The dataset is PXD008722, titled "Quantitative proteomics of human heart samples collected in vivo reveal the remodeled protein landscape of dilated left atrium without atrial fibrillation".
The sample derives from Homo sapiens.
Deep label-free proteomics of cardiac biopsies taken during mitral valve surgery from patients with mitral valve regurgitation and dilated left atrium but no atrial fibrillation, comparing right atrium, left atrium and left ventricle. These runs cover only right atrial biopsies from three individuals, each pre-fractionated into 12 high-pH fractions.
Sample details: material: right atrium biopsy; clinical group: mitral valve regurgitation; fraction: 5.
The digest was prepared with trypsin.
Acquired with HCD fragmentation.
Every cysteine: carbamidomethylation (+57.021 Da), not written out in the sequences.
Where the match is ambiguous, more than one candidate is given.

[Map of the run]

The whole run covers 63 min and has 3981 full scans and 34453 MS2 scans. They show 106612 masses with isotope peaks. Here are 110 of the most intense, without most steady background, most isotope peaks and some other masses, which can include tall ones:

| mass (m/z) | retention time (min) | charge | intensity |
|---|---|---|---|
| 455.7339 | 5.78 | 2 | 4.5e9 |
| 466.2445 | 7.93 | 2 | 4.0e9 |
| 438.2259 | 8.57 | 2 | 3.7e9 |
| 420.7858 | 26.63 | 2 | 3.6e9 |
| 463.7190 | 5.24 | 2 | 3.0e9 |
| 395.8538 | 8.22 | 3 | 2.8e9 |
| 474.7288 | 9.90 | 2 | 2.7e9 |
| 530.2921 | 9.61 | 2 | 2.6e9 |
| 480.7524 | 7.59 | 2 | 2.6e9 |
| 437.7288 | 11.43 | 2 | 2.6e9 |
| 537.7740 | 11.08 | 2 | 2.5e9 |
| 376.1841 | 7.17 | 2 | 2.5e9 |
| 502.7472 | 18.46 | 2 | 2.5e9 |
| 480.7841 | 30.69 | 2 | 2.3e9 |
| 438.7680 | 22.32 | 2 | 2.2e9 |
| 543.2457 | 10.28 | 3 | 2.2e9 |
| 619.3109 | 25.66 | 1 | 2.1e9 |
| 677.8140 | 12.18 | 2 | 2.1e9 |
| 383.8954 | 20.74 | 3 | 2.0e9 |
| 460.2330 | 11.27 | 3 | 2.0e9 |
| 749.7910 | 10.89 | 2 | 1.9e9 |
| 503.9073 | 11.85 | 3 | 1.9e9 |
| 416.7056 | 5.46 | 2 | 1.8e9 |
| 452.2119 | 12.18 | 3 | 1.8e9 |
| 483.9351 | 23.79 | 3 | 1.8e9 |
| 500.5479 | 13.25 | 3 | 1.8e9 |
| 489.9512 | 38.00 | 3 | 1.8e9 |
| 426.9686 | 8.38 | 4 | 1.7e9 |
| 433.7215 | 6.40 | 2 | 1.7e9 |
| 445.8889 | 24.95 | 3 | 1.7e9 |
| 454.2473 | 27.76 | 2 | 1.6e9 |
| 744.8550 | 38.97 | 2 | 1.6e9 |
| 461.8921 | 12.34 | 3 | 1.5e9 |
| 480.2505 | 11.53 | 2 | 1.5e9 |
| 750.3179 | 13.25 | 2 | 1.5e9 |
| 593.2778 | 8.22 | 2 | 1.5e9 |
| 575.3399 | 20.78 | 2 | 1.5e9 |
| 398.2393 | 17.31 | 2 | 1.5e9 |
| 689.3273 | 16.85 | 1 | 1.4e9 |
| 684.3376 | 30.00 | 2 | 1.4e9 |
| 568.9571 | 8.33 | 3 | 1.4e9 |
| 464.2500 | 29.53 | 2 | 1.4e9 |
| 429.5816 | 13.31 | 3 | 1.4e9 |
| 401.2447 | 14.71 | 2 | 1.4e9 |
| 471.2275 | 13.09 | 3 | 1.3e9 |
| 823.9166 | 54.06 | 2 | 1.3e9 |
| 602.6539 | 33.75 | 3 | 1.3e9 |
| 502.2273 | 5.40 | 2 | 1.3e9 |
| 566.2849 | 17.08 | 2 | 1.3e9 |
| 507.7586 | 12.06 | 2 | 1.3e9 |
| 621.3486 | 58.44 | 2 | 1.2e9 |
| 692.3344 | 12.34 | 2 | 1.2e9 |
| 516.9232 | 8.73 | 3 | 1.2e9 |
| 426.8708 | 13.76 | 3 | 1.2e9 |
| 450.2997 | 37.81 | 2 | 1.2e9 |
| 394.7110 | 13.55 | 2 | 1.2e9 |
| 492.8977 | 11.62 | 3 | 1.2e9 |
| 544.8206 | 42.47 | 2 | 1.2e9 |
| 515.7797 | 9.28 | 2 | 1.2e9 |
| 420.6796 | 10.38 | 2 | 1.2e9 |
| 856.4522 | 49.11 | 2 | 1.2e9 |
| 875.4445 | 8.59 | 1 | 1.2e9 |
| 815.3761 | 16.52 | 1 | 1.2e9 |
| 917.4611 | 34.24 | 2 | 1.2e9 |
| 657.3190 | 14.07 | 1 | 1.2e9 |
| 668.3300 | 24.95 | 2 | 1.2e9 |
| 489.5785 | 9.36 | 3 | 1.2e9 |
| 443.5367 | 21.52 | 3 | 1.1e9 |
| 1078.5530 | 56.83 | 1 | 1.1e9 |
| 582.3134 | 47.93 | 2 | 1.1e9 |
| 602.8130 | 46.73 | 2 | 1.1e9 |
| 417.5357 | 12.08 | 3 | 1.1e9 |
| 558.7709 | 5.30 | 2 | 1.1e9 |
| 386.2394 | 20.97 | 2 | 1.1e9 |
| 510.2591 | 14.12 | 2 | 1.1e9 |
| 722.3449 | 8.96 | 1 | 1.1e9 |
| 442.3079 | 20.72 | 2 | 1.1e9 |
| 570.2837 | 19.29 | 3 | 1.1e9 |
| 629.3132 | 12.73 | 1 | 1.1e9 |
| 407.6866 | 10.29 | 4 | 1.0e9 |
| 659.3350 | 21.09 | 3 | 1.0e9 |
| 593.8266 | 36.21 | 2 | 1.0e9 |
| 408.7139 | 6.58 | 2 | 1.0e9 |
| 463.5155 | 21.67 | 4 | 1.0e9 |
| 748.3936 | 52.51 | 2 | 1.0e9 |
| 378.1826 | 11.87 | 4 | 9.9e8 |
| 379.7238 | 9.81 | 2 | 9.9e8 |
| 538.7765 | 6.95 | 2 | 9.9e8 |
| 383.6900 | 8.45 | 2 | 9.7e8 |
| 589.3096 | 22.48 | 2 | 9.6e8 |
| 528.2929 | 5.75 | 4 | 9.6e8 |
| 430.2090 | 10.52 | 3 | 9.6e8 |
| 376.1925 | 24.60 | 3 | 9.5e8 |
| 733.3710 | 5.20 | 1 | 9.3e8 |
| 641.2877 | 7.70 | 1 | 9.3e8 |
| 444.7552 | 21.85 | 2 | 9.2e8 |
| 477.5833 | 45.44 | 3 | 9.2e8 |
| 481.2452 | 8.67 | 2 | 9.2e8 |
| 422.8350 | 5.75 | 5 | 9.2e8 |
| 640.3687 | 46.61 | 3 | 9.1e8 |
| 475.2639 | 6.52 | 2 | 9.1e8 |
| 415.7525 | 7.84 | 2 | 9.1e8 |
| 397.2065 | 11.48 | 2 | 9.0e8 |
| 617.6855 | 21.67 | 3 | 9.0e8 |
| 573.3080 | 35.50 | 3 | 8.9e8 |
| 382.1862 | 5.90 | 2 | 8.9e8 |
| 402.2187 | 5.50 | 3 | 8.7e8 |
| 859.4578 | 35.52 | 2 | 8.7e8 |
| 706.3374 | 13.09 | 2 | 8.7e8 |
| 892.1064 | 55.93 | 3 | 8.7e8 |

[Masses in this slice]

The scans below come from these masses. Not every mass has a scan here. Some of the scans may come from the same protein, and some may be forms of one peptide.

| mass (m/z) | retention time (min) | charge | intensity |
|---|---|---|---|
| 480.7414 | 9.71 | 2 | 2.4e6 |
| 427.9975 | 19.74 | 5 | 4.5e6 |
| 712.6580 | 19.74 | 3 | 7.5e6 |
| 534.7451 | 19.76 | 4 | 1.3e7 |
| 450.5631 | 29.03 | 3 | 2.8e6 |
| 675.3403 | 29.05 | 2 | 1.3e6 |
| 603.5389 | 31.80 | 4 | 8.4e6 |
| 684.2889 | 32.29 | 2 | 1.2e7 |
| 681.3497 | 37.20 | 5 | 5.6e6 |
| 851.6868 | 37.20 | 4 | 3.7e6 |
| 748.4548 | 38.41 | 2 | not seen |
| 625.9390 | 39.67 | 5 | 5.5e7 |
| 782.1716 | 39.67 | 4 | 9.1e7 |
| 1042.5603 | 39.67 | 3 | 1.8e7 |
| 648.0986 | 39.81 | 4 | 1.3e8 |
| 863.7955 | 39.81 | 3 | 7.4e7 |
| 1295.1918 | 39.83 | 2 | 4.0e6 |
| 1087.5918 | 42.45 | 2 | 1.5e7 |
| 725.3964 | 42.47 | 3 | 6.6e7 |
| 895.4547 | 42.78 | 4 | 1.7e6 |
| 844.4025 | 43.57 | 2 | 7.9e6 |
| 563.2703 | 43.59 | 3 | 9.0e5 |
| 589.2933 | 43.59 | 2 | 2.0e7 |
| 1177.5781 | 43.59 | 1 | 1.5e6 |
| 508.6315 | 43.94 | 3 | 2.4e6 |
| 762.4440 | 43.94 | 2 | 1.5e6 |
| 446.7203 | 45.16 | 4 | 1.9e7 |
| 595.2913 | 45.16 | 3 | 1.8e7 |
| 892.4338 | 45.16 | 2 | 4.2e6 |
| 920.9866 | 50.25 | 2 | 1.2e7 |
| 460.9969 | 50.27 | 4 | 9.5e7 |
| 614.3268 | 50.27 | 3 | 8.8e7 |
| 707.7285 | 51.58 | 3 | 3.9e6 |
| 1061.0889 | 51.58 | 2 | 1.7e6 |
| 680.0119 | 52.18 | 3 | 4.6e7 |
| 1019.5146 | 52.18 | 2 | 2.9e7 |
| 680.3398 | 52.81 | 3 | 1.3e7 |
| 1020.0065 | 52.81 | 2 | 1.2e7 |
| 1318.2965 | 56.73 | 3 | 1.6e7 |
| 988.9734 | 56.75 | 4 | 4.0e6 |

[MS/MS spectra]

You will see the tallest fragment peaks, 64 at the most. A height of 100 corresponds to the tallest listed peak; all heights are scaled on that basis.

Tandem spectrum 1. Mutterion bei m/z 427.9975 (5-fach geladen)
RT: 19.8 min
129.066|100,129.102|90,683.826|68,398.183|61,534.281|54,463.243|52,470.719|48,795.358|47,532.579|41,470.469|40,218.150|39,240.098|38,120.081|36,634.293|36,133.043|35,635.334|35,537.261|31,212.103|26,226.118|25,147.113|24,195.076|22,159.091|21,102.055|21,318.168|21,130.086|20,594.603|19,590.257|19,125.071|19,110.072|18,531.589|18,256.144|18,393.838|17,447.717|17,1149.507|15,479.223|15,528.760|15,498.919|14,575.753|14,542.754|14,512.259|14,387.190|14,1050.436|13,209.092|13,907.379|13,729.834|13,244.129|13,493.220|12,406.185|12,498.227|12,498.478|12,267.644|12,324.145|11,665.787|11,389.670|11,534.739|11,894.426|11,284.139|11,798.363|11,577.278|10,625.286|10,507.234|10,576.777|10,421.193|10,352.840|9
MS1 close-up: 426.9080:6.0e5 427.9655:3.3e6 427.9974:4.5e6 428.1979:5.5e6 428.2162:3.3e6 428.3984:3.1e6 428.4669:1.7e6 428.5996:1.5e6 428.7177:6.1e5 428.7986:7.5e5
Annotated peaks:
ion	m/z
a1	102.06
imm. H	110.07
imm. F	120.08
y1-H2O	129.10
y1-NH3	130.09
imm. C(cam)	133.04
y1	147.11
imm. W	159.09
b2-H2O	240.10
y4++	267.64
y5++	318.17
y6-NH3++	389.67
y6++	398.18
y7++	447.72
y3	463.24
y12+++	532.58
y4	534.28
y13+++	594.60
y5	635.33
y10++	665.79
y11++	729.83
y6	795.36
y12++	798.36
y7	894.43
First choice: EQPWHKECFVCTACRK
Assignment confidence: 99%

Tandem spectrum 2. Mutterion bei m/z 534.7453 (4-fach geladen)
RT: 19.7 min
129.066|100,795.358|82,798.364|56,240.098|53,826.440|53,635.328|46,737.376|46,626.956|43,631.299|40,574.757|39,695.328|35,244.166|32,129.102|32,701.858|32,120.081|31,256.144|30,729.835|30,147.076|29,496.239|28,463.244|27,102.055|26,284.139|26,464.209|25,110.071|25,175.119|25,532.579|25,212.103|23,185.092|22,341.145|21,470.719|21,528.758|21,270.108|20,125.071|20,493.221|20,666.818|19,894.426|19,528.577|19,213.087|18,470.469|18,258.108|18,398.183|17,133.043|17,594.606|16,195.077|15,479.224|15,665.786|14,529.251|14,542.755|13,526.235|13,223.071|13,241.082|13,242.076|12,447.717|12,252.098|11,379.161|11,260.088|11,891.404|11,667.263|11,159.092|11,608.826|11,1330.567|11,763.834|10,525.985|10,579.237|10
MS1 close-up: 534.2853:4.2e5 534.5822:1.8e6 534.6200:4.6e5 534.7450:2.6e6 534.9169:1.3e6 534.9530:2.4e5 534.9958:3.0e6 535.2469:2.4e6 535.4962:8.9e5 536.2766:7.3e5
The same neutral mass as scan 1, in a different charge state and at about the same time. Recurring here: scan 1's y6++, y7, y7++, y10++, y11++, y12++, y12+++ and y13+++.
Annotated peaks:
ion	m/z
a1	102.06
imm. H	110.07
imm. F	120.08
y1-H2O	129.10
imm. C(cam)	133.04
imm. W	159.09
b2-H2O	240.10
b2-NH3	241.08
b2	258.11
y6++	398.18
y7++	447.72
y3	463.24
y14++++	470.47
y14++++ 13C	470.72
y12+++	532.58
y13+++	594.61
y14+++	626.96
y5	635.33
y10++	665.79
y11++	729.84
y6	795.36
y12++	798.36
y13++	891.40
y7	894.43
y10	1330.57
First choice: EQPWHKECFVCTACRK
Assignment confidence: 99%

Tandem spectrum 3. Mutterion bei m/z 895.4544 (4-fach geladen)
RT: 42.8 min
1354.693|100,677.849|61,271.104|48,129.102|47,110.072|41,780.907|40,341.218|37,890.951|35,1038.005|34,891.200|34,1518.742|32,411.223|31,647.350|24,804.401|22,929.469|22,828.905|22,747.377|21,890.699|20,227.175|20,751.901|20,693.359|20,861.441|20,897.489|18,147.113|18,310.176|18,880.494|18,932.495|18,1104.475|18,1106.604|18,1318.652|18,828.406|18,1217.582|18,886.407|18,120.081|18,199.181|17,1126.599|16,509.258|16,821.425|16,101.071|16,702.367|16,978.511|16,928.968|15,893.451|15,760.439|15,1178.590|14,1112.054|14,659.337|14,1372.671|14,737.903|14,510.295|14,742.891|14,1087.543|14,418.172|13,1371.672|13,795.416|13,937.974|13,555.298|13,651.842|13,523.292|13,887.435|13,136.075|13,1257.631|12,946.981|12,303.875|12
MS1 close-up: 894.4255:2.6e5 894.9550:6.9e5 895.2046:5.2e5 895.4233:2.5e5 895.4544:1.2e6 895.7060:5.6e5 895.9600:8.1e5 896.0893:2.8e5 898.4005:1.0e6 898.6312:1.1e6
Annotated peaks:
ion	m/z
imm. Q	101.07
imm. H	110.07
imm. F	120.08
y1-H2O	129.10
imm. Y	136.08
y1	147.11
y2	310.18
y3	411.22
y4	510.30
b9++	523.29
y5	647.35
b11++	651.84
y11++	677.85
b12-H2O++	693.36
b12++	702.37
b13-H2O++	742.89
b6	747.38
b13++	751.90
y6	760.44
b14++	795.42
b7	804.40
precursor-NH3++++	890.70
precursor-NH3++++ 13C	890.95
precursor-NH3++++ 13C2	891.20
y15++	893.45
y7	897.49
y16++	928.97
y16++ 13C	929.47
b8	932.50
b17-H2O++	937.97
b17++	946.98
y18++	1038.01
y19++	1087.54
b20++	1112.05
y9	1126.60
b22-NH3++	1217.58
y10	1257.63
y11	1354.69
First choice: FRLNSEGKLEQTVSMATTTQPMTQHLHVTYK with an M+2 precursor
Assignment confidence: 99%

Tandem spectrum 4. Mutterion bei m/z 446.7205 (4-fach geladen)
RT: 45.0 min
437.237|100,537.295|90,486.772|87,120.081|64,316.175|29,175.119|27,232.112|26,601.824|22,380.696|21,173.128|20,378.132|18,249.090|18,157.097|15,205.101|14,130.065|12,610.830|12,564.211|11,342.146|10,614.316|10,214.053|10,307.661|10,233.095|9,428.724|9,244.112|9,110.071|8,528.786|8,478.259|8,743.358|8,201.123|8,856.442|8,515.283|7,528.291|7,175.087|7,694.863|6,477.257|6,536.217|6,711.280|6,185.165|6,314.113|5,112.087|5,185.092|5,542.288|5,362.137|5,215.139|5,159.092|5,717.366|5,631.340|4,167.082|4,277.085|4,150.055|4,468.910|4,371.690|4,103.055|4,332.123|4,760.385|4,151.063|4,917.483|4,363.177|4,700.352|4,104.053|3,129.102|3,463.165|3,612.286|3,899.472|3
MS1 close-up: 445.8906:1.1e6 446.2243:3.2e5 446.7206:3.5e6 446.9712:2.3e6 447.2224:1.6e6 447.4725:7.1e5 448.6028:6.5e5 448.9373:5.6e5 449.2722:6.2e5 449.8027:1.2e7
Annotated peaks:
ion	m/z
imm. M	104.05
imm. H	110.07
imm. R-NH3	112.09
imm. F	120.08
imm. W	159.09
TV-CO internal	173.13
y1	175.12
b2-CH4SO	185.09
TV internal	201.12
b2	249.09
M[+15.9949]E internal	277.09
y4-NH3++	307.66
y4++	316.18
y5-H2O++	371.69
b3	378.13
y5++	380.70
y6-NH3++	428.72
y6++	437.24
M[+15.9949]EW internal	463.17
y3-NH3	477.26
y7-NH3++	478.26
y7++	486.77
y8-H2O++	528.29
y8-NH3++	528.79
a4	536.22
y8++	537.30
b4	564.21
y9-H2O++	601.82
y9++	610.83
y4-NH3	614.32
y4	631.34
y10-H2O++	694.86
b5	711.28
y5-NH3	743.36
y5	760.39
y6-NH3	856.44
First choice: TM[+15.9949]EWFTVLEHYRR
Assignment confidence: 99%

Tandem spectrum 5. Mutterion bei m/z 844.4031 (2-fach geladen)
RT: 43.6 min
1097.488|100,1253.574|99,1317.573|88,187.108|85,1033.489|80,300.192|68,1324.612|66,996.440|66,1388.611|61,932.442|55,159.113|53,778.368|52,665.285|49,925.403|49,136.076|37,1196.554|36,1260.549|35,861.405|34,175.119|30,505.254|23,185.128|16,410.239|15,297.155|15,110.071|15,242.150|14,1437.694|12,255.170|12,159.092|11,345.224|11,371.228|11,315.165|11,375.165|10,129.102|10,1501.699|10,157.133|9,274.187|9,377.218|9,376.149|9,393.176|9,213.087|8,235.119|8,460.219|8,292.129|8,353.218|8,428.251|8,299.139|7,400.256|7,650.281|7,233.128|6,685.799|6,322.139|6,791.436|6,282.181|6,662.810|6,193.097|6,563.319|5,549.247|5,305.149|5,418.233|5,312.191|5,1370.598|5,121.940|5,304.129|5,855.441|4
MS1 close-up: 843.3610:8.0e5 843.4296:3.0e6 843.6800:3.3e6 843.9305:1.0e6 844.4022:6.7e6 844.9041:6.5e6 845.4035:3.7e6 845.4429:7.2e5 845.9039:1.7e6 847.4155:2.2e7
Annotated peaks:
ion	m/z
imm. Y	136.08
IA-CO internal	157.13
a2	159.11
y1	175.12
IA internal	185.13
b2	187.11
IAG internal	242.15
y2	274.19
b3-H2O	282.18
AGY internal	292.13
b3	300.19
GYT-H2O internal	304.13
GYT internal	322.14
y3	345.22
b4-H2O	353.22
b4	371.23
AGYT internal	393.18
a5	400.26
b5-H2O	410.24
b5	428.25
y4	505.25
y9++	549.25
y11-H2O++	650.28
y5	665.29
y12-H2O++	685.80
y6	778.37
y7-CH4SO	861.41
y7	925.40
y8-CH4SO	932.44
y8	996.44
y9-CH4SO	1033.49
y9	1097.49
y10-CH4SO	1196.55
y11-CH4SO	1253.57
y10	1260.55
y11	1317.57
y12-CH4SO	1324.61
y12-H2O	1370.60
y12	1388.61
y13-CH4SO	1437.69
y13	1501.70
First choice: SVIAGYTAM[+15.9949]LCCAVR
Assignment confidence: 99%

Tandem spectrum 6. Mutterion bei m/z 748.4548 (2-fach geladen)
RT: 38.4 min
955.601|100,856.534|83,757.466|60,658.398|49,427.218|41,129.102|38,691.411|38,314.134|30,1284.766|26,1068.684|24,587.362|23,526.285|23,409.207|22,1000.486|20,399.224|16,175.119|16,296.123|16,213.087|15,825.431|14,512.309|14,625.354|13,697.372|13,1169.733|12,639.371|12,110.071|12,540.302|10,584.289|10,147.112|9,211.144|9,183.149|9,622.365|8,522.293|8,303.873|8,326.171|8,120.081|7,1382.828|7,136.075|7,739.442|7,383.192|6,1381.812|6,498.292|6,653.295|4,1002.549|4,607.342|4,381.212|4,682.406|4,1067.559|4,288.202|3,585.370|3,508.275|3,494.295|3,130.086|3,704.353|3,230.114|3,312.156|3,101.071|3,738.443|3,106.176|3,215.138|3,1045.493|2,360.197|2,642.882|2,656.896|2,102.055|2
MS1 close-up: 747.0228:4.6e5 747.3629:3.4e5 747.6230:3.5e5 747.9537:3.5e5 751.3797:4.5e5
Annotated peaks:
ion	m/z
y1	175.12
a2	183.15
b2	211.14
PD internal	213.09
TI internal	215.14
y2	288.20
PDT-H2O internal	296.12
PDT internal	314.13
b3	326.17
a4	399.22
b4-H2O	409.21
b4	427.22
a5	512.31
b5-H2O	522.29
PDTIV internal	526.29
b5	540.30
y11++	585.37
y5	587.36
PDTIVV internal	625.35
b6	639.37
y12++	642.88
y6	658.40
y13-H2O++	682.41
y13++	691.41
b7	738.44
precursor-NH3++	739.44
y7	757.47
y8	856.53
y9	955.60
y10	1068.68
y11	1169.73
y12	1284.77
y13	1381.81
y13 13C	1382.83
First choice: IPDTIVVVAGNKLR with an M+1 precursor
Assignment confidence: 99%

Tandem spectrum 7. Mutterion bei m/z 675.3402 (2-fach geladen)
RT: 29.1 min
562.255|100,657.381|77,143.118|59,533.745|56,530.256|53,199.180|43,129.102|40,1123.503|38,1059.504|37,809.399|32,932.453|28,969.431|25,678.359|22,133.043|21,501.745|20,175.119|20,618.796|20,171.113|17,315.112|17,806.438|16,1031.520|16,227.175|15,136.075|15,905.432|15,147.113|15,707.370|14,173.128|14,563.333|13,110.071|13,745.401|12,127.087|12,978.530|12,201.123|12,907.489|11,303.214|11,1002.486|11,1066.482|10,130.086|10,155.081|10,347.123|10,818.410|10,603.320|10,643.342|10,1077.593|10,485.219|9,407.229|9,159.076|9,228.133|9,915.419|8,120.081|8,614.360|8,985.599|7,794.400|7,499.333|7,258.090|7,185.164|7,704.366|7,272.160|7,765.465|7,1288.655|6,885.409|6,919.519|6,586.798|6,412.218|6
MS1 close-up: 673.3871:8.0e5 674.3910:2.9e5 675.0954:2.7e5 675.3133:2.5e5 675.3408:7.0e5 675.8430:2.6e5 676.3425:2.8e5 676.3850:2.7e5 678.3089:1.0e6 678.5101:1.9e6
Annotated peaks:
ion	m/z
imm. C(cam)	133.04
y1	175.12
a2	199.18
b2	227.18
y2	303.21
GPC internal	315.11
y7++	485.22
y4-CH4SO	499.33
y8-CH4SO++	501.75
y9-CH4SO++	530.26
y8++	533.75
y9++	562.26
y4	563.33
y10-CH4SO++	586.80
y5-CH4SO	614.36
y10++	618.80
precursor-CH4SO++	643.34
y5	678.36
y6-CH4SO	745.40
y6	809.40
y7-CH4SO	905.43
y7	969.43
y8-CH4SO	1002.49
y9-CH4SO	1059.50
y8	1066.48
y9	1123.50
First choice: LLGPCMDIM[+15.9949]KR
Assignment confidence: 99%

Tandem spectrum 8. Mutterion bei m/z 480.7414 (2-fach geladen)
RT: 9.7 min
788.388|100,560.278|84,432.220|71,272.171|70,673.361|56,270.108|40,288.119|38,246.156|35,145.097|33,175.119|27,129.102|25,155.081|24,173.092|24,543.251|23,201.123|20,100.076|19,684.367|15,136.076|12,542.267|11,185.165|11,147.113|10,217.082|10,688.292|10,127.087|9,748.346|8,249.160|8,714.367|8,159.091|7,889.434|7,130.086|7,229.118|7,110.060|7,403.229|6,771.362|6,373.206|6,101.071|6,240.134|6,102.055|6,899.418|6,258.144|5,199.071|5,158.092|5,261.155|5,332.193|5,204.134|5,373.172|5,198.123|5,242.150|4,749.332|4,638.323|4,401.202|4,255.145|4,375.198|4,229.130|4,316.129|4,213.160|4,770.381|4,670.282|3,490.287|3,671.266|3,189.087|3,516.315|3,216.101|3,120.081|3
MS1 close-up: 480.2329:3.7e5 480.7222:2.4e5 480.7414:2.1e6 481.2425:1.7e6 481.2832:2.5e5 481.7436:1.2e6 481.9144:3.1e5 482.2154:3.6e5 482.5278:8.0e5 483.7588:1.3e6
Annotated peaks:
ion	m/z
imm. Q	101.07
imm. E	102.06
a2	145.10
b2-H2O	155.08
y1-NH3	158.09
b2	173.09
y1	175.12
TN[+0.9840]-CO internal	189.09
TN[+0.9840]-H2O internal	199.07
N[+0.9840]L-CO internal	201.12
TN[+0.9840] internal	217.08
N[+0.9840]L internal	229.12
y2-NH3	229.13
LQ internal	242.15
y2	246.16
b3-H2O	270.11
b3	288.12
a4	373.21
y3	375.20
b4	401.20
y4	432.22
y5-H2O	542.27
y5-NH3	543.25
y5	560.28
y6	673.36
y7-H2O	770.38
y7-NH3	771.36
y7	788.39
y8	889.43
First choice: ATN[+0.9840]LQGEAR
Assignment confidence: 99%

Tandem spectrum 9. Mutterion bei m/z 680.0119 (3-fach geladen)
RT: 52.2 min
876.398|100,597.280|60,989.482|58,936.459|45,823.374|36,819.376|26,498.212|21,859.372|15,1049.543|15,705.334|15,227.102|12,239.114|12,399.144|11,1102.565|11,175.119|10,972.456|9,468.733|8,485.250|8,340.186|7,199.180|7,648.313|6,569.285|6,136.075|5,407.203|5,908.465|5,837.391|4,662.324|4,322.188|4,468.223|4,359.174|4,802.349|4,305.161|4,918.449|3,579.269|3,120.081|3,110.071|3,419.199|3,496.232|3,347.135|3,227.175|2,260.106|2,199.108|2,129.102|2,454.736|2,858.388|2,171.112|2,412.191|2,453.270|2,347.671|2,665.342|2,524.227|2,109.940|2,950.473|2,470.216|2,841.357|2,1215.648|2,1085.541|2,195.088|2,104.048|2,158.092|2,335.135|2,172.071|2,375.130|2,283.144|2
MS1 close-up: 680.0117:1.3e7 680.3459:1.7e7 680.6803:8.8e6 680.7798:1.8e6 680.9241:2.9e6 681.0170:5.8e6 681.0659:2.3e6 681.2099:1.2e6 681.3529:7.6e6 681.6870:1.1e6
Annotated peaks:
ion	m/z
imm. H	110.07
imm. F	120.08
imm. Y	136.08
y1-NH3	158.09
IG internal	171.11
GN internal	172.07
y1	175.12
PE-CO internal	199.11
LI-CO internal	199.18
PE internal	227.10
LI internal	227.18
b2	239.11
CV internal	260.11
y2-NH3	305.16
y2	322.19
NGY internal	335.14
PEL internal	340.19
b6++	347.67
CVV internal	359.17
b3	399.14
b7++	412.19
PELI internal	453.27
y3-NH3	468.22
b8++	468.73
a4	470.22
y3	485.25
HCVV internal	496.23
b4	498.21
a5	569.29
b5-H2O	579.27
b5	597.28
y4	648.31
y5	705.33
y6-NH3	802.35
y6	819.38
b7	823.37
y7-NH3	859.37
y7	876.40
a8	908.47
b8-H2O	918.45
b8	936.46
y8-NH3	972.46
y8	989.48
b9	1049.54
y9-NH3	1085.54
y9	1102.57
y10	1215.65
First choice: THCVVPELIIGNGYYFR
Assignment confidence: 99%

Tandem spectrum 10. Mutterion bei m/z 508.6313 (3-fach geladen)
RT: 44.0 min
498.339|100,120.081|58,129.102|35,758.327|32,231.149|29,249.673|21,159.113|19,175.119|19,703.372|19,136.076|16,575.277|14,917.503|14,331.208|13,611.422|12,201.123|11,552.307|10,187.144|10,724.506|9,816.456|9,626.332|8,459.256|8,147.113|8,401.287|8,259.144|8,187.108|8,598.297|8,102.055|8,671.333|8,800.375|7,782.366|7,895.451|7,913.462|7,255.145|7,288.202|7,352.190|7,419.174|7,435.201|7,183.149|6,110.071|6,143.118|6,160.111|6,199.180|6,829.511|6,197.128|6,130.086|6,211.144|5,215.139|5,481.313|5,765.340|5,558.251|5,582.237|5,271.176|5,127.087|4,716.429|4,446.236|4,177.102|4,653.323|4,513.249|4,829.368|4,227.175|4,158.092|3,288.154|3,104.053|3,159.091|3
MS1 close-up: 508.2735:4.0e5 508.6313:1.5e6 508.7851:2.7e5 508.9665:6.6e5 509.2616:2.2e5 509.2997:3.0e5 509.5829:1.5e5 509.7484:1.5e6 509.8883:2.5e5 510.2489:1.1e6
Annotated peaks:
ion	m/z
a1	102.06
y1-NH3	158.09
y1	175.12
a2	215.14
y4++	249.67
y2-NH3	271.18
y2	288.20
y3	401.29
y4-NH3	481.31
y4	498.34
y5	611.42
b6-H2O	653.32
b6	671.33
y6	724.51
b7-H2O	782.37
b7	800.38
b8-H2O	895.45
b8	913.46
First choice: ELKENGELLPILR
Assignment confidence: 99%
Likely also present: YKGIFNGFSVTLKEDGVR/4 at m/z 508.27, with y3 331.21, y4 446.24, y5 575.28, y6 703.37, y7 816.46, y8 917.50

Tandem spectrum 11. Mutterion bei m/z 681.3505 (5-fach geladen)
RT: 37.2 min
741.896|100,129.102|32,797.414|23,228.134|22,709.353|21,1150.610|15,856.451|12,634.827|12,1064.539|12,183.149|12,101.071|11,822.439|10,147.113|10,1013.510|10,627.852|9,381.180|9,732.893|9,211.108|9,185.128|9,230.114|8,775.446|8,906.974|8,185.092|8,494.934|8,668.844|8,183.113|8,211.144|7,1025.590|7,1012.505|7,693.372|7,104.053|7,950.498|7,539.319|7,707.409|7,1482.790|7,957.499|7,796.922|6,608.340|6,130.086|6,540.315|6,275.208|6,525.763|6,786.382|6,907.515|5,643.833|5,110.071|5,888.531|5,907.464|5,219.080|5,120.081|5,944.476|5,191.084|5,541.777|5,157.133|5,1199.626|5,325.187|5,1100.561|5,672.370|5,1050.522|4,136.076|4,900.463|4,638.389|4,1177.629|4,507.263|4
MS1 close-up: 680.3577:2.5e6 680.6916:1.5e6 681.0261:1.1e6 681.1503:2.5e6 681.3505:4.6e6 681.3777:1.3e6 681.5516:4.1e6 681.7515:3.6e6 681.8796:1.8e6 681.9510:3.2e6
Annotated peaks:
ion	m/z
imm. Q	101.07
imm. M	104.05
imm. H	110.07
y1-H2O	129.10
y1-NH3	130.09
imm. Y	136.08
y1	147.11
SM-CO internal	191.08
b2-NH3	211.11
SM internal	219.08
b2	228.13
QT internal	230.11
y2	275.21
y12+++	494.93
y4	539.32
b10-H2O++	541.78
y10++	627.85
b12-H2O++	634.83
y5	638.39
b12++	643.83
y11++	693.37
b13++	709.35
y12-H2O++	732.89
y12++	741.90
y6	775.45
y13-H2O++	796.92
y13-NH3++	797.41
y14++	856.45
y7	888.53
y15++	906.97
y16++	957.50
y8	1025.59
b10	1100.56
b11	1199.63
y12	1482.79
First choice: LNSEGKLEQTVSMATTTQPMTQHLHVTYKK with an M+1 precursor
Assignment confidence: 99%

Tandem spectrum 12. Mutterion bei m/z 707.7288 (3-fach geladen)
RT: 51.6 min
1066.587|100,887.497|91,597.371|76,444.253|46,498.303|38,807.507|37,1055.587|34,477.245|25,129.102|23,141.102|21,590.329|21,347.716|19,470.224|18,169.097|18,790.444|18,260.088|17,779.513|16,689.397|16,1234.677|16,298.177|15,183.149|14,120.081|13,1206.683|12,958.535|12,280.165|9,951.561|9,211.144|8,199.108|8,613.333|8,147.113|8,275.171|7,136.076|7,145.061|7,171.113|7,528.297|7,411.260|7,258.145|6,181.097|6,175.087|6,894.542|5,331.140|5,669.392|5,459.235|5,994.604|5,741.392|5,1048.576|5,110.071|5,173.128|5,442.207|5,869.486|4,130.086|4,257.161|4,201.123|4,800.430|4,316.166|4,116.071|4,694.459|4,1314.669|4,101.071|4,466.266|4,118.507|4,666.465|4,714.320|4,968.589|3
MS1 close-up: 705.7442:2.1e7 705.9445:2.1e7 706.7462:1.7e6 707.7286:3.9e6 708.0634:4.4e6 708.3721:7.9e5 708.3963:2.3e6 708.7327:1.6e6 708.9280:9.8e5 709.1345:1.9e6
Annotated peaks:
ion	m/z
imm. Q	101.07
y1-H2O	129.10
y1-NH3	130.09
PA-CO internal	141.10
SG internal	145.06
y1	147.11
PA internal	169.10
PT-CO internal	171.11
IS-CO internal	173.13
PT-H2O internal	181.10
PI-CO internal	183.15
PT internal	199.11
IS internal	201.12
PI internal	211.14
y2-H2O	257.16
y2-NH3	258.15
SGD internal	260.09
y2	275.17
PIS-H2O internal	280.17
PIS internal	298.18
IW[+15.9949] internal	316.17
W[+15.9949]Q internal	331.14
b6++	347.72
PTVI internal	411.26
y7++	444.25
y3-H2O	459.24
PAPTV internal	466.27
PISGD internal	470.22
y3	477.25
b4	498.30
y9++	528.30
y4	590.33
b5	597.37
PTVIW[+15.9949] internal	613.33
y5	689.40
PTVIW[+15.9949]Q internal	741.39
a7	779.51
y6	790.44
b7	807.51
y7-H2O	869.49
y7	887.50
b8	894.54
b9	951.56
y8	958.54
b10-H2O	1048.58
y9	1055.59
b10	1066.59
a12	1206.68
b12	1234.68
y12	1314.67
First choice: LRLDVPISGDPAPTVIW[+15.9949]QK
Assignment confidence: 90%

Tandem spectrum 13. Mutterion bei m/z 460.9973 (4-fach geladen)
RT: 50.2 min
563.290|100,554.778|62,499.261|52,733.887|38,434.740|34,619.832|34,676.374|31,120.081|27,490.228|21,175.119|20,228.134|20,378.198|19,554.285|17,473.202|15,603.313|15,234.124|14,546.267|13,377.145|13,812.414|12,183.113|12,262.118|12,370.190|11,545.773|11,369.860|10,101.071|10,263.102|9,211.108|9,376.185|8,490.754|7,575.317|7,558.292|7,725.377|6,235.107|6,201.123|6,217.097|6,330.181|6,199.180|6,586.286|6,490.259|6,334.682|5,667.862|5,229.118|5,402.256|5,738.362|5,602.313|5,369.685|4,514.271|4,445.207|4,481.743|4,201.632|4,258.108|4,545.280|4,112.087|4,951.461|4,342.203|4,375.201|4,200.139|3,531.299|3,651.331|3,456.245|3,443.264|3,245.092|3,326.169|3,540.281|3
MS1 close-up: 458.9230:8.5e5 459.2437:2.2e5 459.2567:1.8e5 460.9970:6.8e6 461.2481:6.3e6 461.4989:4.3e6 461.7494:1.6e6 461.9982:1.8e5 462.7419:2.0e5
Annotated peaks:
ion	m/z
imm. Q	101.07
imm. R-NH3	112.09
imm. F	120.08
y1	175.12
LS-H2O internal	183.11
a2	200.14
LS internal	201.12
y3++	201.63
b2-NH3	211.11
b2	228.13
DL internal	229.12
NF-CO internal	234.12
FD-CO internal	235.11
QE internal	258.11
NF internal	262.12
FD internal	263.10
y5-NH3++	326.17
y5++	334.68
DLI internal	342.20
y6-NH3++	369.69
b3	375.20
FDL internal	376.19
NFD internal	377.15
y6++	378.20
y3	402.26
y7++	434.74
b4-NH3	473.20
b4	490.23
y8-H2O++	490.26
y8++	499.26
y4-NH3	514.27
y4	531.30
y9-H2O++	554.29
y9-NH3++	554.78
y9++	563.29
a5	575.32
b5-NH3	586.29
b5	603.31
y10++	619.83
y5-NH3	651.33
y11-NH3++	667.86
y11++	676.37
y12-NH3++	725.38
y12++	733.89
y6-NH3	738.36
First choice: LNFDLIQELSHEARR
Assignment confidence: 99%

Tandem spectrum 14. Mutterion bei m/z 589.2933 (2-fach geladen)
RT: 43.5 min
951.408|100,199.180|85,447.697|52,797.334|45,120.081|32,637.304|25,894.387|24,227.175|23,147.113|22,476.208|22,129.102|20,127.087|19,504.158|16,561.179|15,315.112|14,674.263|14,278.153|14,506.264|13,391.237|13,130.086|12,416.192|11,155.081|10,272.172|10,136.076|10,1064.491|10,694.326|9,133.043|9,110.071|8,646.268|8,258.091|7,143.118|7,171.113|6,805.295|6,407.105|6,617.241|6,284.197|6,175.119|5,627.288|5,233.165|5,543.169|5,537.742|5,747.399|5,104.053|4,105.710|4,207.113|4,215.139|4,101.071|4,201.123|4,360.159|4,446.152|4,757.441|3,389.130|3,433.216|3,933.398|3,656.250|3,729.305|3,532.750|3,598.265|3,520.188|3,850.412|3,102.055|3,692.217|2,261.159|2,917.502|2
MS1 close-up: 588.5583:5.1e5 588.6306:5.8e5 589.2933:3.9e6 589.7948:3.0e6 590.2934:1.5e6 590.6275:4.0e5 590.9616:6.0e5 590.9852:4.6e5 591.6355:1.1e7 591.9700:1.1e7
Against scan 7, this peptide measures about 172.09 Da lighter. The peaks in common include that scan's b2. Shifted by that mass: scan 7's y4 to 391.24 (y3 here), y5 to 506.26 (y4 here), y6 to 637.30 (y5 here), y7 to 797.33 (y6 here), y8 to 894.39 (y7 here).
Annotated peaks:
ion	m/z
imm. M	104.05
GP-CO internal	127.09
y1-H2O	129.10
y1-NH3	130.09
imm. C(cam)	133.04
LG-CO internal	143.12
y1	147.11
GP internal	155.08
LG internal	171.11
a2	199.18
b2	227.18
PC internal	258.09
y2	278.15
b3	284.20
GPC internal	315.11
MDI internal	360.16
PCM internal	389.13
y3	391.24
CMD internal	407.11
GPCM internal	446.15
y7++	447.70
y8++	476.21
PCMD internal	504.16
y4	506.26
CMDI internal	520.19
y9++	532.75
PCMDI internal	617.24
y5	637.30
y6	797.33
y7	894.39
y8-H2O	933.40
y8	951.41
y9	1064.49
First choice: LLGPCMDIMK
Assignment confidence: 99%

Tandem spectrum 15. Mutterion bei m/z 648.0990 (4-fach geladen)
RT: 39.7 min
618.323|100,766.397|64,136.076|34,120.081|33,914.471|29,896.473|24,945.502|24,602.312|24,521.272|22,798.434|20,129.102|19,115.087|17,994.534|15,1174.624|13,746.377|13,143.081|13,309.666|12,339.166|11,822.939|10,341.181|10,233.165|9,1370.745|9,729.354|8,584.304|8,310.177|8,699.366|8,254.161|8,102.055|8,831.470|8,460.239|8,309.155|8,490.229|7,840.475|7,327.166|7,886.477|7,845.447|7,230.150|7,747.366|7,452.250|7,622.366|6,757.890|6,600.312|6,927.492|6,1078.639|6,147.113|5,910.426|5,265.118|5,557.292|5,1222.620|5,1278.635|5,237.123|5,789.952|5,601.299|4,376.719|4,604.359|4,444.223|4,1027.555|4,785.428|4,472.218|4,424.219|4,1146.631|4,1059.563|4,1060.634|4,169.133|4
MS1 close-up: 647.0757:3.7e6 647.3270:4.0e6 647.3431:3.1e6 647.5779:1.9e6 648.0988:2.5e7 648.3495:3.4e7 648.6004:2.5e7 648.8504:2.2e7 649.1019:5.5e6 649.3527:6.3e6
Annotated peaks:
ion	m/z
imm. E	102.06
a2	115.09
imm. F	120.08
y1-H2O	129.10
imm. Y	136.08
b2	143.08
y1	147.11
TK internal	230.15
TY-CO internal	237.12
PR internal	254.16
TY internal	265.12
PPN internal	309.16
y5++	309.67
y2	310.18
b4-H2O	327.17
b7-H2O++	341.18
y3	424.22
TTKE internal	460.24
PPNY internal	472.22
y4	521.27
b6-H2O	584.30
y5-NH3	601.30
b6	602.31
y5	618.32
PRPGIT internal	622.37
b7	699.37
y6-H2O	729.35
y6	747.37
y13-NH3++	757.89
y13++	766.40
b15++	789.95
b8	798.43
y14++	822.94
b16-H2O++	831.47
b16++	840.48
y15++	896.47
y7	910.43
b9-H2O	927.49
b9	945.50
y17++	994.53
y11	1278.64
First choice: AATTKEPVFIPRPGITYEPPNYK
Assignment confidence: 99%

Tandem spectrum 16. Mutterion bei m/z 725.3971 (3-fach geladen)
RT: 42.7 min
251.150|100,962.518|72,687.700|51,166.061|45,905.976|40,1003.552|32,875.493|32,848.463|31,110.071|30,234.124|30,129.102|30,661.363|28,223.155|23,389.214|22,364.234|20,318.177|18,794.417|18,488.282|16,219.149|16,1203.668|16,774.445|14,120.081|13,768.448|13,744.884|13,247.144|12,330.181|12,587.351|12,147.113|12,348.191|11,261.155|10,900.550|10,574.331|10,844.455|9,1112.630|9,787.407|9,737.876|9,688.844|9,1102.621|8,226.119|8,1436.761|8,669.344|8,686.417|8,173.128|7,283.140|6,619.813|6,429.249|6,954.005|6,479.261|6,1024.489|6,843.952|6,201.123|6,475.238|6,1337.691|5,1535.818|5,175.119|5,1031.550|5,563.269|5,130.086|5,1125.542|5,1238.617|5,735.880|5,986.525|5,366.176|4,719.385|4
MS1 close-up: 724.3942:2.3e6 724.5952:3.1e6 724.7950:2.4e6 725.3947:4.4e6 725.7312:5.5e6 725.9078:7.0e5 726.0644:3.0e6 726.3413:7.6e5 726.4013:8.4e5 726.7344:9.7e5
Annotated peaks:
ion	m/z
imm. H	110.07
y1-H2O	129.10
y1-NH3	130.09
y1	147.11
a2	223.16
b2	251.15
y2	261.16
y3	318.18
b3	364.23
HLD internal	366.18
y4	389.21
b8++	475.24
b4	479.26
y5	488.28
y6	587.35
y7	686.42
y19+++	687.70
b13-H2O++	735.88
b13++	744.88
y15++	768.45
b14++	794.42
b15++	843.95
b15++ 13C	844.46
y16++	848.46
y9	900.55
y17++	905.98
y18-NH3++	954.01
y18++	962.52
y11	1112.63
First choice: IHLDCPGRIPDTIVVVAGNK
Assignment confidence: 99%

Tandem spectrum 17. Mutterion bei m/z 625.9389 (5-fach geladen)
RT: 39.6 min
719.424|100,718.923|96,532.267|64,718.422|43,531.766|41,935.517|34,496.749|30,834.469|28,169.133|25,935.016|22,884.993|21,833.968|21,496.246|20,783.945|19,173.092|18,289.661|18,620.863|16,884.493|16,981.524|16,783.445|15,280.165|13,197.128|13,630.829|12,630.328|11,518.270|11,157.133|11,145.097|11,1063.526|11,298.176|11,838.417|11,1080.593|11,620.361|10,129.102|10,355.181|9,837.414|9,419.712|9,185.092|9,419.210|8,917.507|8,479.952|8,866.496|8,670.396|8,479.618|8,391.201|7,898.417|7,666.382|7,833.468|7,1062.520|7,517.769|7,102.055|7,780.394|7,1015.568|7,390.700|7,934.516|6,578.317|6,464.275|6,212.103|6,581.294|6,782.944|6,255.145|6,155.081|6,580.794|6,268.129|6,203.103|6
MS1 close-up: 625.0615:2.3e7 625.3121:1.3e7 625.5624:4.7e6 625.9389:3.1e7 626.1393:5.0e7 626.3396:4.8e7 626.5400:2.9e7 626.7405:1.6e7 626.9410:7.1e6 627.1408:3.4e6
Annotated peaks:
ion	m/z
imm. E	102.06
GPG internal	212.10
y2-NH3	255.15
PVT-H2O internal	280.17
b5++	289.66
PVT internal	298.18
b6++	355.18
b7++	390.70
b8++	419.21
b8++ 13C	419.71
b4	464.28
b10++	496.25
b11++	531.77
b5	578.32
y10++	620.36
y12++	718.42
b7	780.39
y13++	782.94
y14++	833.47
b8	837.41
y16++	934.52
b11	1062.52
First choice: VRAHNMAGPGAPVTTTEPVTVQEILQRPR
Assignment confidence: 90%

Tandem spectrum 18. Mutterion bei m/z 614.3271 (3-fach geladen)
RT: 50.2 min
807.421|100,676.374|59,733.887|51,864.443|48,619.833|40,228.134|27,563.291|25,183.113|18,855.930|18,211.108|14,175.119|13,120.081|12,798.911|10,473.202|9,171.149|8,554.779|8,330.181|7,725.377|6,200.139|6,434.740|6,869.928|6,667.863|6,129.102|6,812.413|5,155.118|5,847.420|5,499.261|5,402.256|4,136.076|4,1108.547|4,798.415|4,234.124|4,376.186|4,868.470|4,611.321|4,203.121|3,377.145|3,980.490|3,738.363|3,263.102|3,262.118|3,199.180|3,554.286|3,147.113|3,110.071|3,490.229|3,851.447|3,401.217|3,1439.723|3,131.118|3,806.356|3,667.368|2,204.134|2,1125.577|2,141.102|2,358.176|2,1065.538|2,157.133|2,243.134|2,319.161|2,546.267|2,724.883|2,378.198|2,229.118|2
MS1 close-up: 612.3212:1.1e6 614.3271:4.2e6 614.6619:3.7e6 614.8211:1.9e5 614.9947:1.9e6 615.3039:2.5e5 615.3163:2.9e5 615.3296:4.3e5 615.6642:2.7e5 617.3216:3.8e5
The same neutral mass as scan 13, in a different charge state and at about the same time. Shared peaks include that scan's y3, y6++, y7++, y8++, y9++, y10++, y11++ and y12++.
Annotated peaks:
ion	m/z
imm. H	110.07
imm. F	120.08
y1	175.12
a2	200.14
b2-NH3	211.11
b2	228.13
DL internal	229.12
NF-CO internal	234.12
EL internal	243.13
NF internal	262.12
FD internal	263.10
b3-NH3	358.18
FDL internal	376.19
NFD internal	377.15
y6++	378.20
y3	402.26
y7++	434.74
b4-NH3	473.20
b4	490.23
y8++	499.26
y9-H2O++	554.29
y9-NH3++	554.78
y9++	563.29
y10-NH3++	611.32
y10++	619.83
y11-H2O++	667.37
y11-NH3++	667.86
y11++	676.37
y12-H2O++	724.88
y12-NH3++	725.38
y12++	733.89
y6-NH3	738.36
y13-H2O++	798.42
y13-NH3++	798.91
y13++	807.42
y7-NH3	851.45
y14-NH3++	855.93
y14++	864.44
y7	868.47
y8-NH3	980.49
y9-NH3	1108.55
y9	1125.58
b12	1439.72
First choice: LNFDLIQELSHEARR
Assignment confidence: 99%

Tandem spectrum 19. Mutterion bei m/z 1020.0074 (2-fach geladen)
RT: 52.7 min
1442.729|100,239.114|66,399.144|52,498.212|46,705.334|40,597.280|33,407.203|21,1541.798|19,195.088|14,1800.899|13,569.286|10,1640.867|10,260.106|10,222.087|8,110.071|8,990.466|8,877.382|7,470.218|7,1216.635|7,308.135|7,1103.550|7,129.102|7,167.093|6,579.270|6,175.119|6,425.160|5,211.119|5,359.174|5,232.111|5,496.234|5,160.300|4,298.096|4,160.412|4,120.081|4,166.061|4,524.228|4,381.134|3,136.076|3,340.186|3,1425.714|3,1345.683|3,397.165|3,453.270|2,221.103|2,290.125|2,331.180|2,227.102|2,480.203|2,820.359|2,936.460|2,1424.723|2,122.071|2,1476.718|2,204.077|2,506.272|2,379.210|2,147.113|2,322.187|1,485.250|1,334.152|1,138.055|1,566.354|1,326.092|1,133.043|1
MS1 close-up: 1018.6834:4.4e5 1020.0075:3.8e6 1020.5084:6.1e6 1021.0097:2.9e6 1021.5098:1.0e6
Against scan 9, the neutral mass is about 0.99 Da heavier. Shared peaks include scan 9's b3, b4, b5, b8, y1, y2, y3 and y5. Moved by the same mass: that scan's y6 to 820.36, y7 to 877.38, y8 to 990.47, y9 to 1103.55, y10 to 1216.64.
Annotated peaks:
ion	m/z
imm. H	110.07
imm. F	120.08
imm. C(cam)	133.04
imm. Y	136.08
y1	175.12
a2	211.12
b2-H2O	221.10
PE internal	227.10
CV-CO internal	232.11
b2	239.11
CV internal	260.11
HC internal	298.10
y2	322.19
PEL internal	340.19
CVV internal	359.17
b3-H2O	381.13
HCV internal	397.17
b3	399.14
PELI internal	453.27
a4	470.22
b4-H2O	480.20
y3	485.25
HCVV internal	496.23
b4	498.21
PELII internal	566.35
a5	569.29
b5-H2O	579.27
b5	597.28
y5	705.33
y6	820.36
y7	877.38
b8	936.46
y8	990.47
y9	1103.55
y10	1216.64
y11	1345.68
y12-H2O	1424.72
y12-NH3	1425.71
y12	1442.73
y13	1541.80
y14	1640.87
y15	1800.90
First choice: THCVVPELIIGN[+0.9840]GYYFR
Assignment confidence: 99%

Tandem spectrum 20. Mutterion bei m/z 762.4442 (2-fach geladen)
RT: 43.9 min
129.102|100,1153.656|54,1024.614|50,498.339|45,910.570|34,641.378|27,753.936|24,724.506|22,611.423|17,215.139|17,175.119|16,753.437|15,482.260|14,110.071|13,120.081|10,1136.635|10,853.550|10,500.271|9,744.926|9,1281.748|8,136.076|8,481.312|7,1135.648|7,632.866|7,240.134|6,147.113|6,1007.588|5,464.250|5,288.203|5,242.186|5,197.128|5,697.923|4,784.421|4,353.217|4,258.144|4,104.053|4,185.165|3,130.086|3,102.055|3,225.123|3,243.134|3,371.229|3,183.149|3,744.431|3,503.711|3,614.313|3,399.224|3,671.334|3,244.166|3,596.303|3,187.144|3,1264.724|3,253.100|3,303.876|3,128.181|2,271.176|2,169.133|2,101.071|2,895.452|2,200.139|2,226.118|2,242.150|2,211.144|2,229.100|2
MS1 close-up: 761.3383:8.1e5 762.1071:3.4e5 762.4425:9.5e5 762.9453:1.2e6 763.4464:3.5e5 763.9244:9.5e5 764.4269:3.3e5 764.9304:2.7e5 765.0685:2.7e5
Same neutral mass as scan 10, at another charge and at about the same time. Recurring here: scan 10's b6, y1, y2, y4, y5 and y6.
Annotated peaks:
ion	m/z
a1	102.06
y1	175.12
LP-CO internal	183.15
LP internal	211.14
a2	215.14
b2-H2O	225.12
KE-H2O internal	240.13
LK internal	242.19
b2	243.13
KE internal	258.14
y2-NH3	271.18
y2	288.20
b3-H2O	353.22
b3	371.23
y4-NH3	481.31
b4-H2O	482.26
y4	498.34
b4	500.27
b5-H2O	596.30
y5	611.42
b5	614.31
y11-NH3++	632.87
y11++	641.38
b6	671.33
y12++	697.92
y6	724.51
precursor-H2O++	753.44
precursor-NH3++	753.94
y7	853.55
b8-H2O	895.45
y8	910.57
y9-NH3	1007.59
y9	1024.61
y10-H2O	1135.65
y10-NH3	1136.64
y10	1153.66
y11-NH3	1264.72
y11	1281.75
First choice: ELKENGELLPILR
Assignment confidence: 99%

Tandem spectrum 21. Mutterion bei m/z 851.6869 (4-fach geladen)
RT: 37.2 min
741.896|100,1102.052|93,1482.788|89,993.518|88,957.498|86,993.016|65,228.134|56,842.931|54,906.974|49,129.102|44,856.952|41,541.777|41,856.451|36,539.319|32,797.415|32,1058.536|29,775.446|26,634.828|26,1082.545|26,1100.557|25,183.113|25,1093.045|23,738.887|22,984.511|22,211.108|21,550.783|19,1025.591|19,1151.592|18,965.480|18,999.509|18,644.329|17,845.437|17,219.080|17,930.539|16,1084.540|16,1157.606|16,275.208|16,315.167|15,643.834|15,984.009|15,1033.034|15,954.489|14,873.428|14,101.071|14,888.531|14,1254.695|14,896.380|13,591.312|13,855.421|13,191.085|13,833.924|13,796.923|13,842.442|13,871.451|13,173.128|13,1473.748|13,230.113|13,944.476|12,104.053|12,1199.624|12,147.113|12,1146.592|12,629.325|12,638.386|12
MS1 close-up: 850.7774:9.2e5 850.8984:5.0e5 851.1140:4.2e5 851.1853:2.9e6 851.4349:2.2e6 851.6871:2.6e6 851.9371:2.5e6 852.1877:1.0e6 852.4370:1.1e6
Annotated peaks:
ion	m/z
imm. Q	101.07
imm. M	104.05
y1-H2O	129.10
y1	147.11
SM-CO internal	191.09
b2-NH3	211.11
SM internal	219.08
b2	228.13
QT internal	230.11
y2	275.21
b3	315.17
y4	539.32
b10-H2O++	541.78
b10++	550.78
b11-H2O++	591.31
b6	629.33
b12-H2O++	634.83
y5	638.39
b12++	643.83
b12++ 13C	644.33
y12++	741.90
y6	775.45
y13-H2O++	796.92
y13-NH3++	797.42
y14++	856.45
y14++ 13C	856.95
b8	871.45
y7	888.53
y15++	906.97
y16++	957.50
y17-H2O++	984.01
y17-NH3++	984.51
y17++	993.02
y17++ 13C	993.52
b9	999.51
y8	1025.59
y18++	1058.54
b10-H2O	1082.55
y19-H2O++	1093.05
b10	1100.56
y19++	1102.05
y20++	1151.59
b11	1199.62
y10	1254.70
y12	1482.79
First choice: LNSEGKLEQTVSMATTTQPMTQHLHVTYKK with an M+2 precursor
Assignment confidence: 99%

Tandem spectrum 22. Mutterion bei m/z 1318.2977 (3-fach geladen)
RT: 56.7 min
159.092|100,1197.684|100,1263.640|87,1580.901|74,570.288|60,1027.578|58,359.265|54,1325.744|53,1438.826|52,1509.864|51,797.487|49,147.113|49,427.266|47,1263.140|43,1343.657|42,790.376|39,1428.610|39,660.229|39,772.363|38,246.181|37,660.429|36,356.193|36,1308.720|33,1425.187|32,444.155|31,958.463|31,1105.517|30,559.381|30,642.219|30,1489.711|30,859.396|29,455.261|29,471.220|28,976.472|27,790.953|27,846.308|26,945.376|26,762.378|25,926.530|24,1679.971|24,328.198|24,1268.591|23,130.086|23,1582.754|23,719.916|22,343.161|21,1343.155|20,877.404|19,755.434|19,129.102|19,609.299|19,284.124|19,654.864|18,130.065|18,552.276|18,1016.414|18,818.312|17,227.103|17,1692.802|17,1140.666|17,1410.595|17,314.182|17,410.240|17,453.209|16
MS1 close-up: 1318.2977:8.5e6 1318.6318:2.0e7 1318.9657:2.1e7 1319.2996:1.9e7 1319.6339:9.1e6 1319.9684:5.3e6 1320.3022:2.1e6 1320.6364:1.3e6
Annotated peaks:
ion	m/z
a2	129.10
y1-NH3	130.09
y1	147.11
imm. W	159.09
PE internal	227.10
y2	246.18
PEG internal	284.12
GGLD internal	343.16
y3	359.27
a6	427.27
CPEG internal	444.16
b6	455.26
b7-H2O	552.28
y5	559.38
b7	570.29
b8-H2O	609.30
y12-NH3++	654.86
PEGCSE internal	660.23
y6	660.43
y13++	719.92
y14++	755.43
a9	762.38
b9-H2O	772.36
b9	790.38
y15++	790.95
y7	797.49
b10-H2O	859.40
b10	877.40
y8	926.53
b11-H2O	958.46
b11	976.47
y9	1027.58
b12	1105.52
y10	1140.67
y11	1197.68
y23++	1263.14
y23++ 13C	1263.64
b13	1268.59
y12-NH3	1308.72
y12	1325.74
y24++	1343.16
y24++ 13C	1343.66
b14-H2O	1410.60
b14	1428.61
y13	1438.83
y14	1509.86
y15	1580.90
y16	1679.97
First choice: VGAGGLDGYSVEYCPEGCSEWVAALQGLTEHTSILVK
Assignment confidence: 98%

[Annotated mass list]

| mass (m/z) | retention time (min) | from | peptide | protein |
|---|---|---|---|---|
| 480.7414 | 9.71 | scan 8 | ATN[+0.9840]LQGEAR | MYBPC3 |
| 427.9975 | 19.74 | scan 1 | EQPWHKECFVCTACRK | FHL2 |
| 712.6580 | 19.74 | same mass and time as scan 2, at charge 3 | EQPWHKECFVCTACRK | FHL2 |
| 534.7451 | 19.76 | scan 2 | EQPWHKECFVCTACRK | FHL2 |
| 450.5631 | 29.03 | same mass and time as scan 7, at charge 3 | LLGPCMDIM[+15.9949]KR | PRKAR2A |
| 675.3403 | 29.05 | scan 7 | LLGPCMDIM[+15.9949]KR | PRKAR2A |
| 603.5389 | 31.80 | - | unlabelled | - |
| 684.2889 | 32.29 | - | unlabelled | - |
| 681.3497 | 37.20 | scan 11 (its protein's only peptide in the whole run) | LNSEGKLEQTVSMATTTQPMTQHLHVTYKK with an M+1 precursor | THAP4 (rests on one peptide) |
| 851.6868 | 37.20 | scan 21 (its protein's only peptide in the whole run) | LNSEGKLEQTVSMATTTQPMTQHLHVTYKK with an M+2 precursor | THAP4 (rests on one peptide) |
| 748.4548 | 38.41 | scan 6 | IPDTIVVVAGNKLR with an M+1 precursor | MYBPC3 |
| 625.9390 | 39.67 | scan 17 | VRAHNMAGPGAPVTTTEPVTVQEILQRPR | MYBPC3 |
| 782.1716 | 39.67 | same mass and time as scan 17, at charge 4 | VRAHNMAGPGAPVTTTEPVTVQEILQRPR | MYBPC3 |
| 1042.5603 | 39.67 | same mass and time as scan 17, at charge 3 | VRAHNMAGPGAPVTTTEPVTVQEILQRPR | MYBPC3 |
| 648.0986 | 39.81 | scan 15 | AATTKEPVFIPRPGITYEPPNYK | MYBPC3 |
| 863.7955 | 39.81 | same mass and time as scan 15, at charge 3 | AATTKEPVFIPRPGITYEPPNYK | MYBPC3 |
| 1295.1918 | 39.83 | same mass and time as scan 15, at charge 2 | AATTKEPVFIPRPGITYEPPNYK | MYBPC3 |
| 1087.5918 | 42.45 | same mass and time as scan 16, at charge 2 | IHLDCPGRIPDTIVVVAGNK | MYBPC3 |
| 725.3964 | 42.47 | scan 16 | IHLDCPGRIPDTIVVVAGNK | MYBPC3 |
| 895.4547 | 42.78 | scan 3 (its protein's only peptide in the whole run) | FRLNSEGKLEQTVSMATTTQPMTQHLHVTYK with an M+2 precursor | THAP4 (rests on one peptide) |
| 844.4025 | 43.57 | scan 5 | SVIAGYTAM[+15.9949]LCCAVR | MYBPC3 |
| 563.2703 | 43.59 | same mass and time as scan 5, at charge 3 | SVIAGYTAM[+15.9949]LCCAVR | MYBPC3 |
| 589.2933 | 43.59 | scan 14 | LLGPCMDIMK | PRKAR2A |
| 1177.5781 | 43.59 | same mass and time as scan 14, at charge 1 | LLGPCMDIMK | PRKAR2A |
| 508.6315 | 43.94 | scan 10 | ELKENGELLPILR | GLRX3 |
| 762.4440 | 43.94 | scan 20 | ELKENGELLPILR | GLRX3 |
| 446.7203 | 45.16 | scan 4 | TM[+15.9949]EWFTVLEHYRR | MYBPC3 |
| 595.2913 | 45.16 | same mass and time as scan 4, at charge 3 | TM[+15.9949]EWFTVLEHYRR | MYBPC3 |
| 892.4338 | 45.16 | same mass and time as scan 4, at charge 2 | TM[+15.9949]EWFTVLEHYRR | MYBPC3 |
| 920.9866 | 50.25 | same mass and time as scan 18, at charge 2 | LNFDLIQELSHEARR | MYBPC3 |
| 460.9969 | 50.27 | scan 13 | LNFDLIQELSHEARR | MYBPC3 |
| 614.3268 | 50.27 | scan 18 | LNFDLIQELSHEARR | MYBPC3 |
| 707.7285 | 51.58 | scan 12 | LRLDVPISGDPAPTVIW[+15.9949]QK | MYBPC3 |
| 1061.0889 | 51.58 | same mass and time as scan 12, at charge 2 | LRLDVPISGDPAPTVIW[+15.9949]QK | MYBPC3 |
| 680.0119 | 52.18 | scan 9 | THCVVPELIIGNGYYFR | MYBPC3 |
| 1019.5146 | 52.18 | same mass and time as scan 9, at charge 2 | THCVVPELIIGNGYYFR | MYBPC3 |
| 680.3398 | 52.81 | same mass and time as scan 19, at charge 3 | THCVVPELIIGN[+0.9840]GYYFR | MYBPC3 |
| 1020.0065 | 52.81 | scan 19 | THCVVPELIIGN[+0.9840]GYYFR | MYBPC3 |
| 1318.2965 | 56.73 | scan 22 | VGAGGLDGYSVEYCPEGCSEWVAALQGLTEHTSILVK | MYBPC3 |
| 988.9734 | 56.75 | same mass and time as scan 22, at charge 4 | VGAGGLDGYSVEYCPEGCSEWVAALQGLTEHTSILVK | MYBPC3 |

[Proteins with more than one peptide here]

- Scans 3, 11 and 21: 2 peptides of Peroxynitrite isomerase THAP4 (THAP4, Q8WY91). These scans cover residues 543-574 of its 577 residues.
- Scans 4, 5, 6, 8, 9, 12, 13, 15, 16, 17, 18, 19 and 22: 11 peptides of Myosin-binding protein C, cardiac-type (MYBPC3, Q14896). These scans cover residues 647-685, 821-835, 896-932, 944-972, 1109-1138, 1151-1173, 1191-1205 and 1255-1263 of its 1274 residues.
- Scans 7 and 14: 2 peptides of cAMP-dependent protein kinase type II-alpha regulatory subunit (PRKAR2A, P13861). These scans cover residues 370-380 of its 404 residues.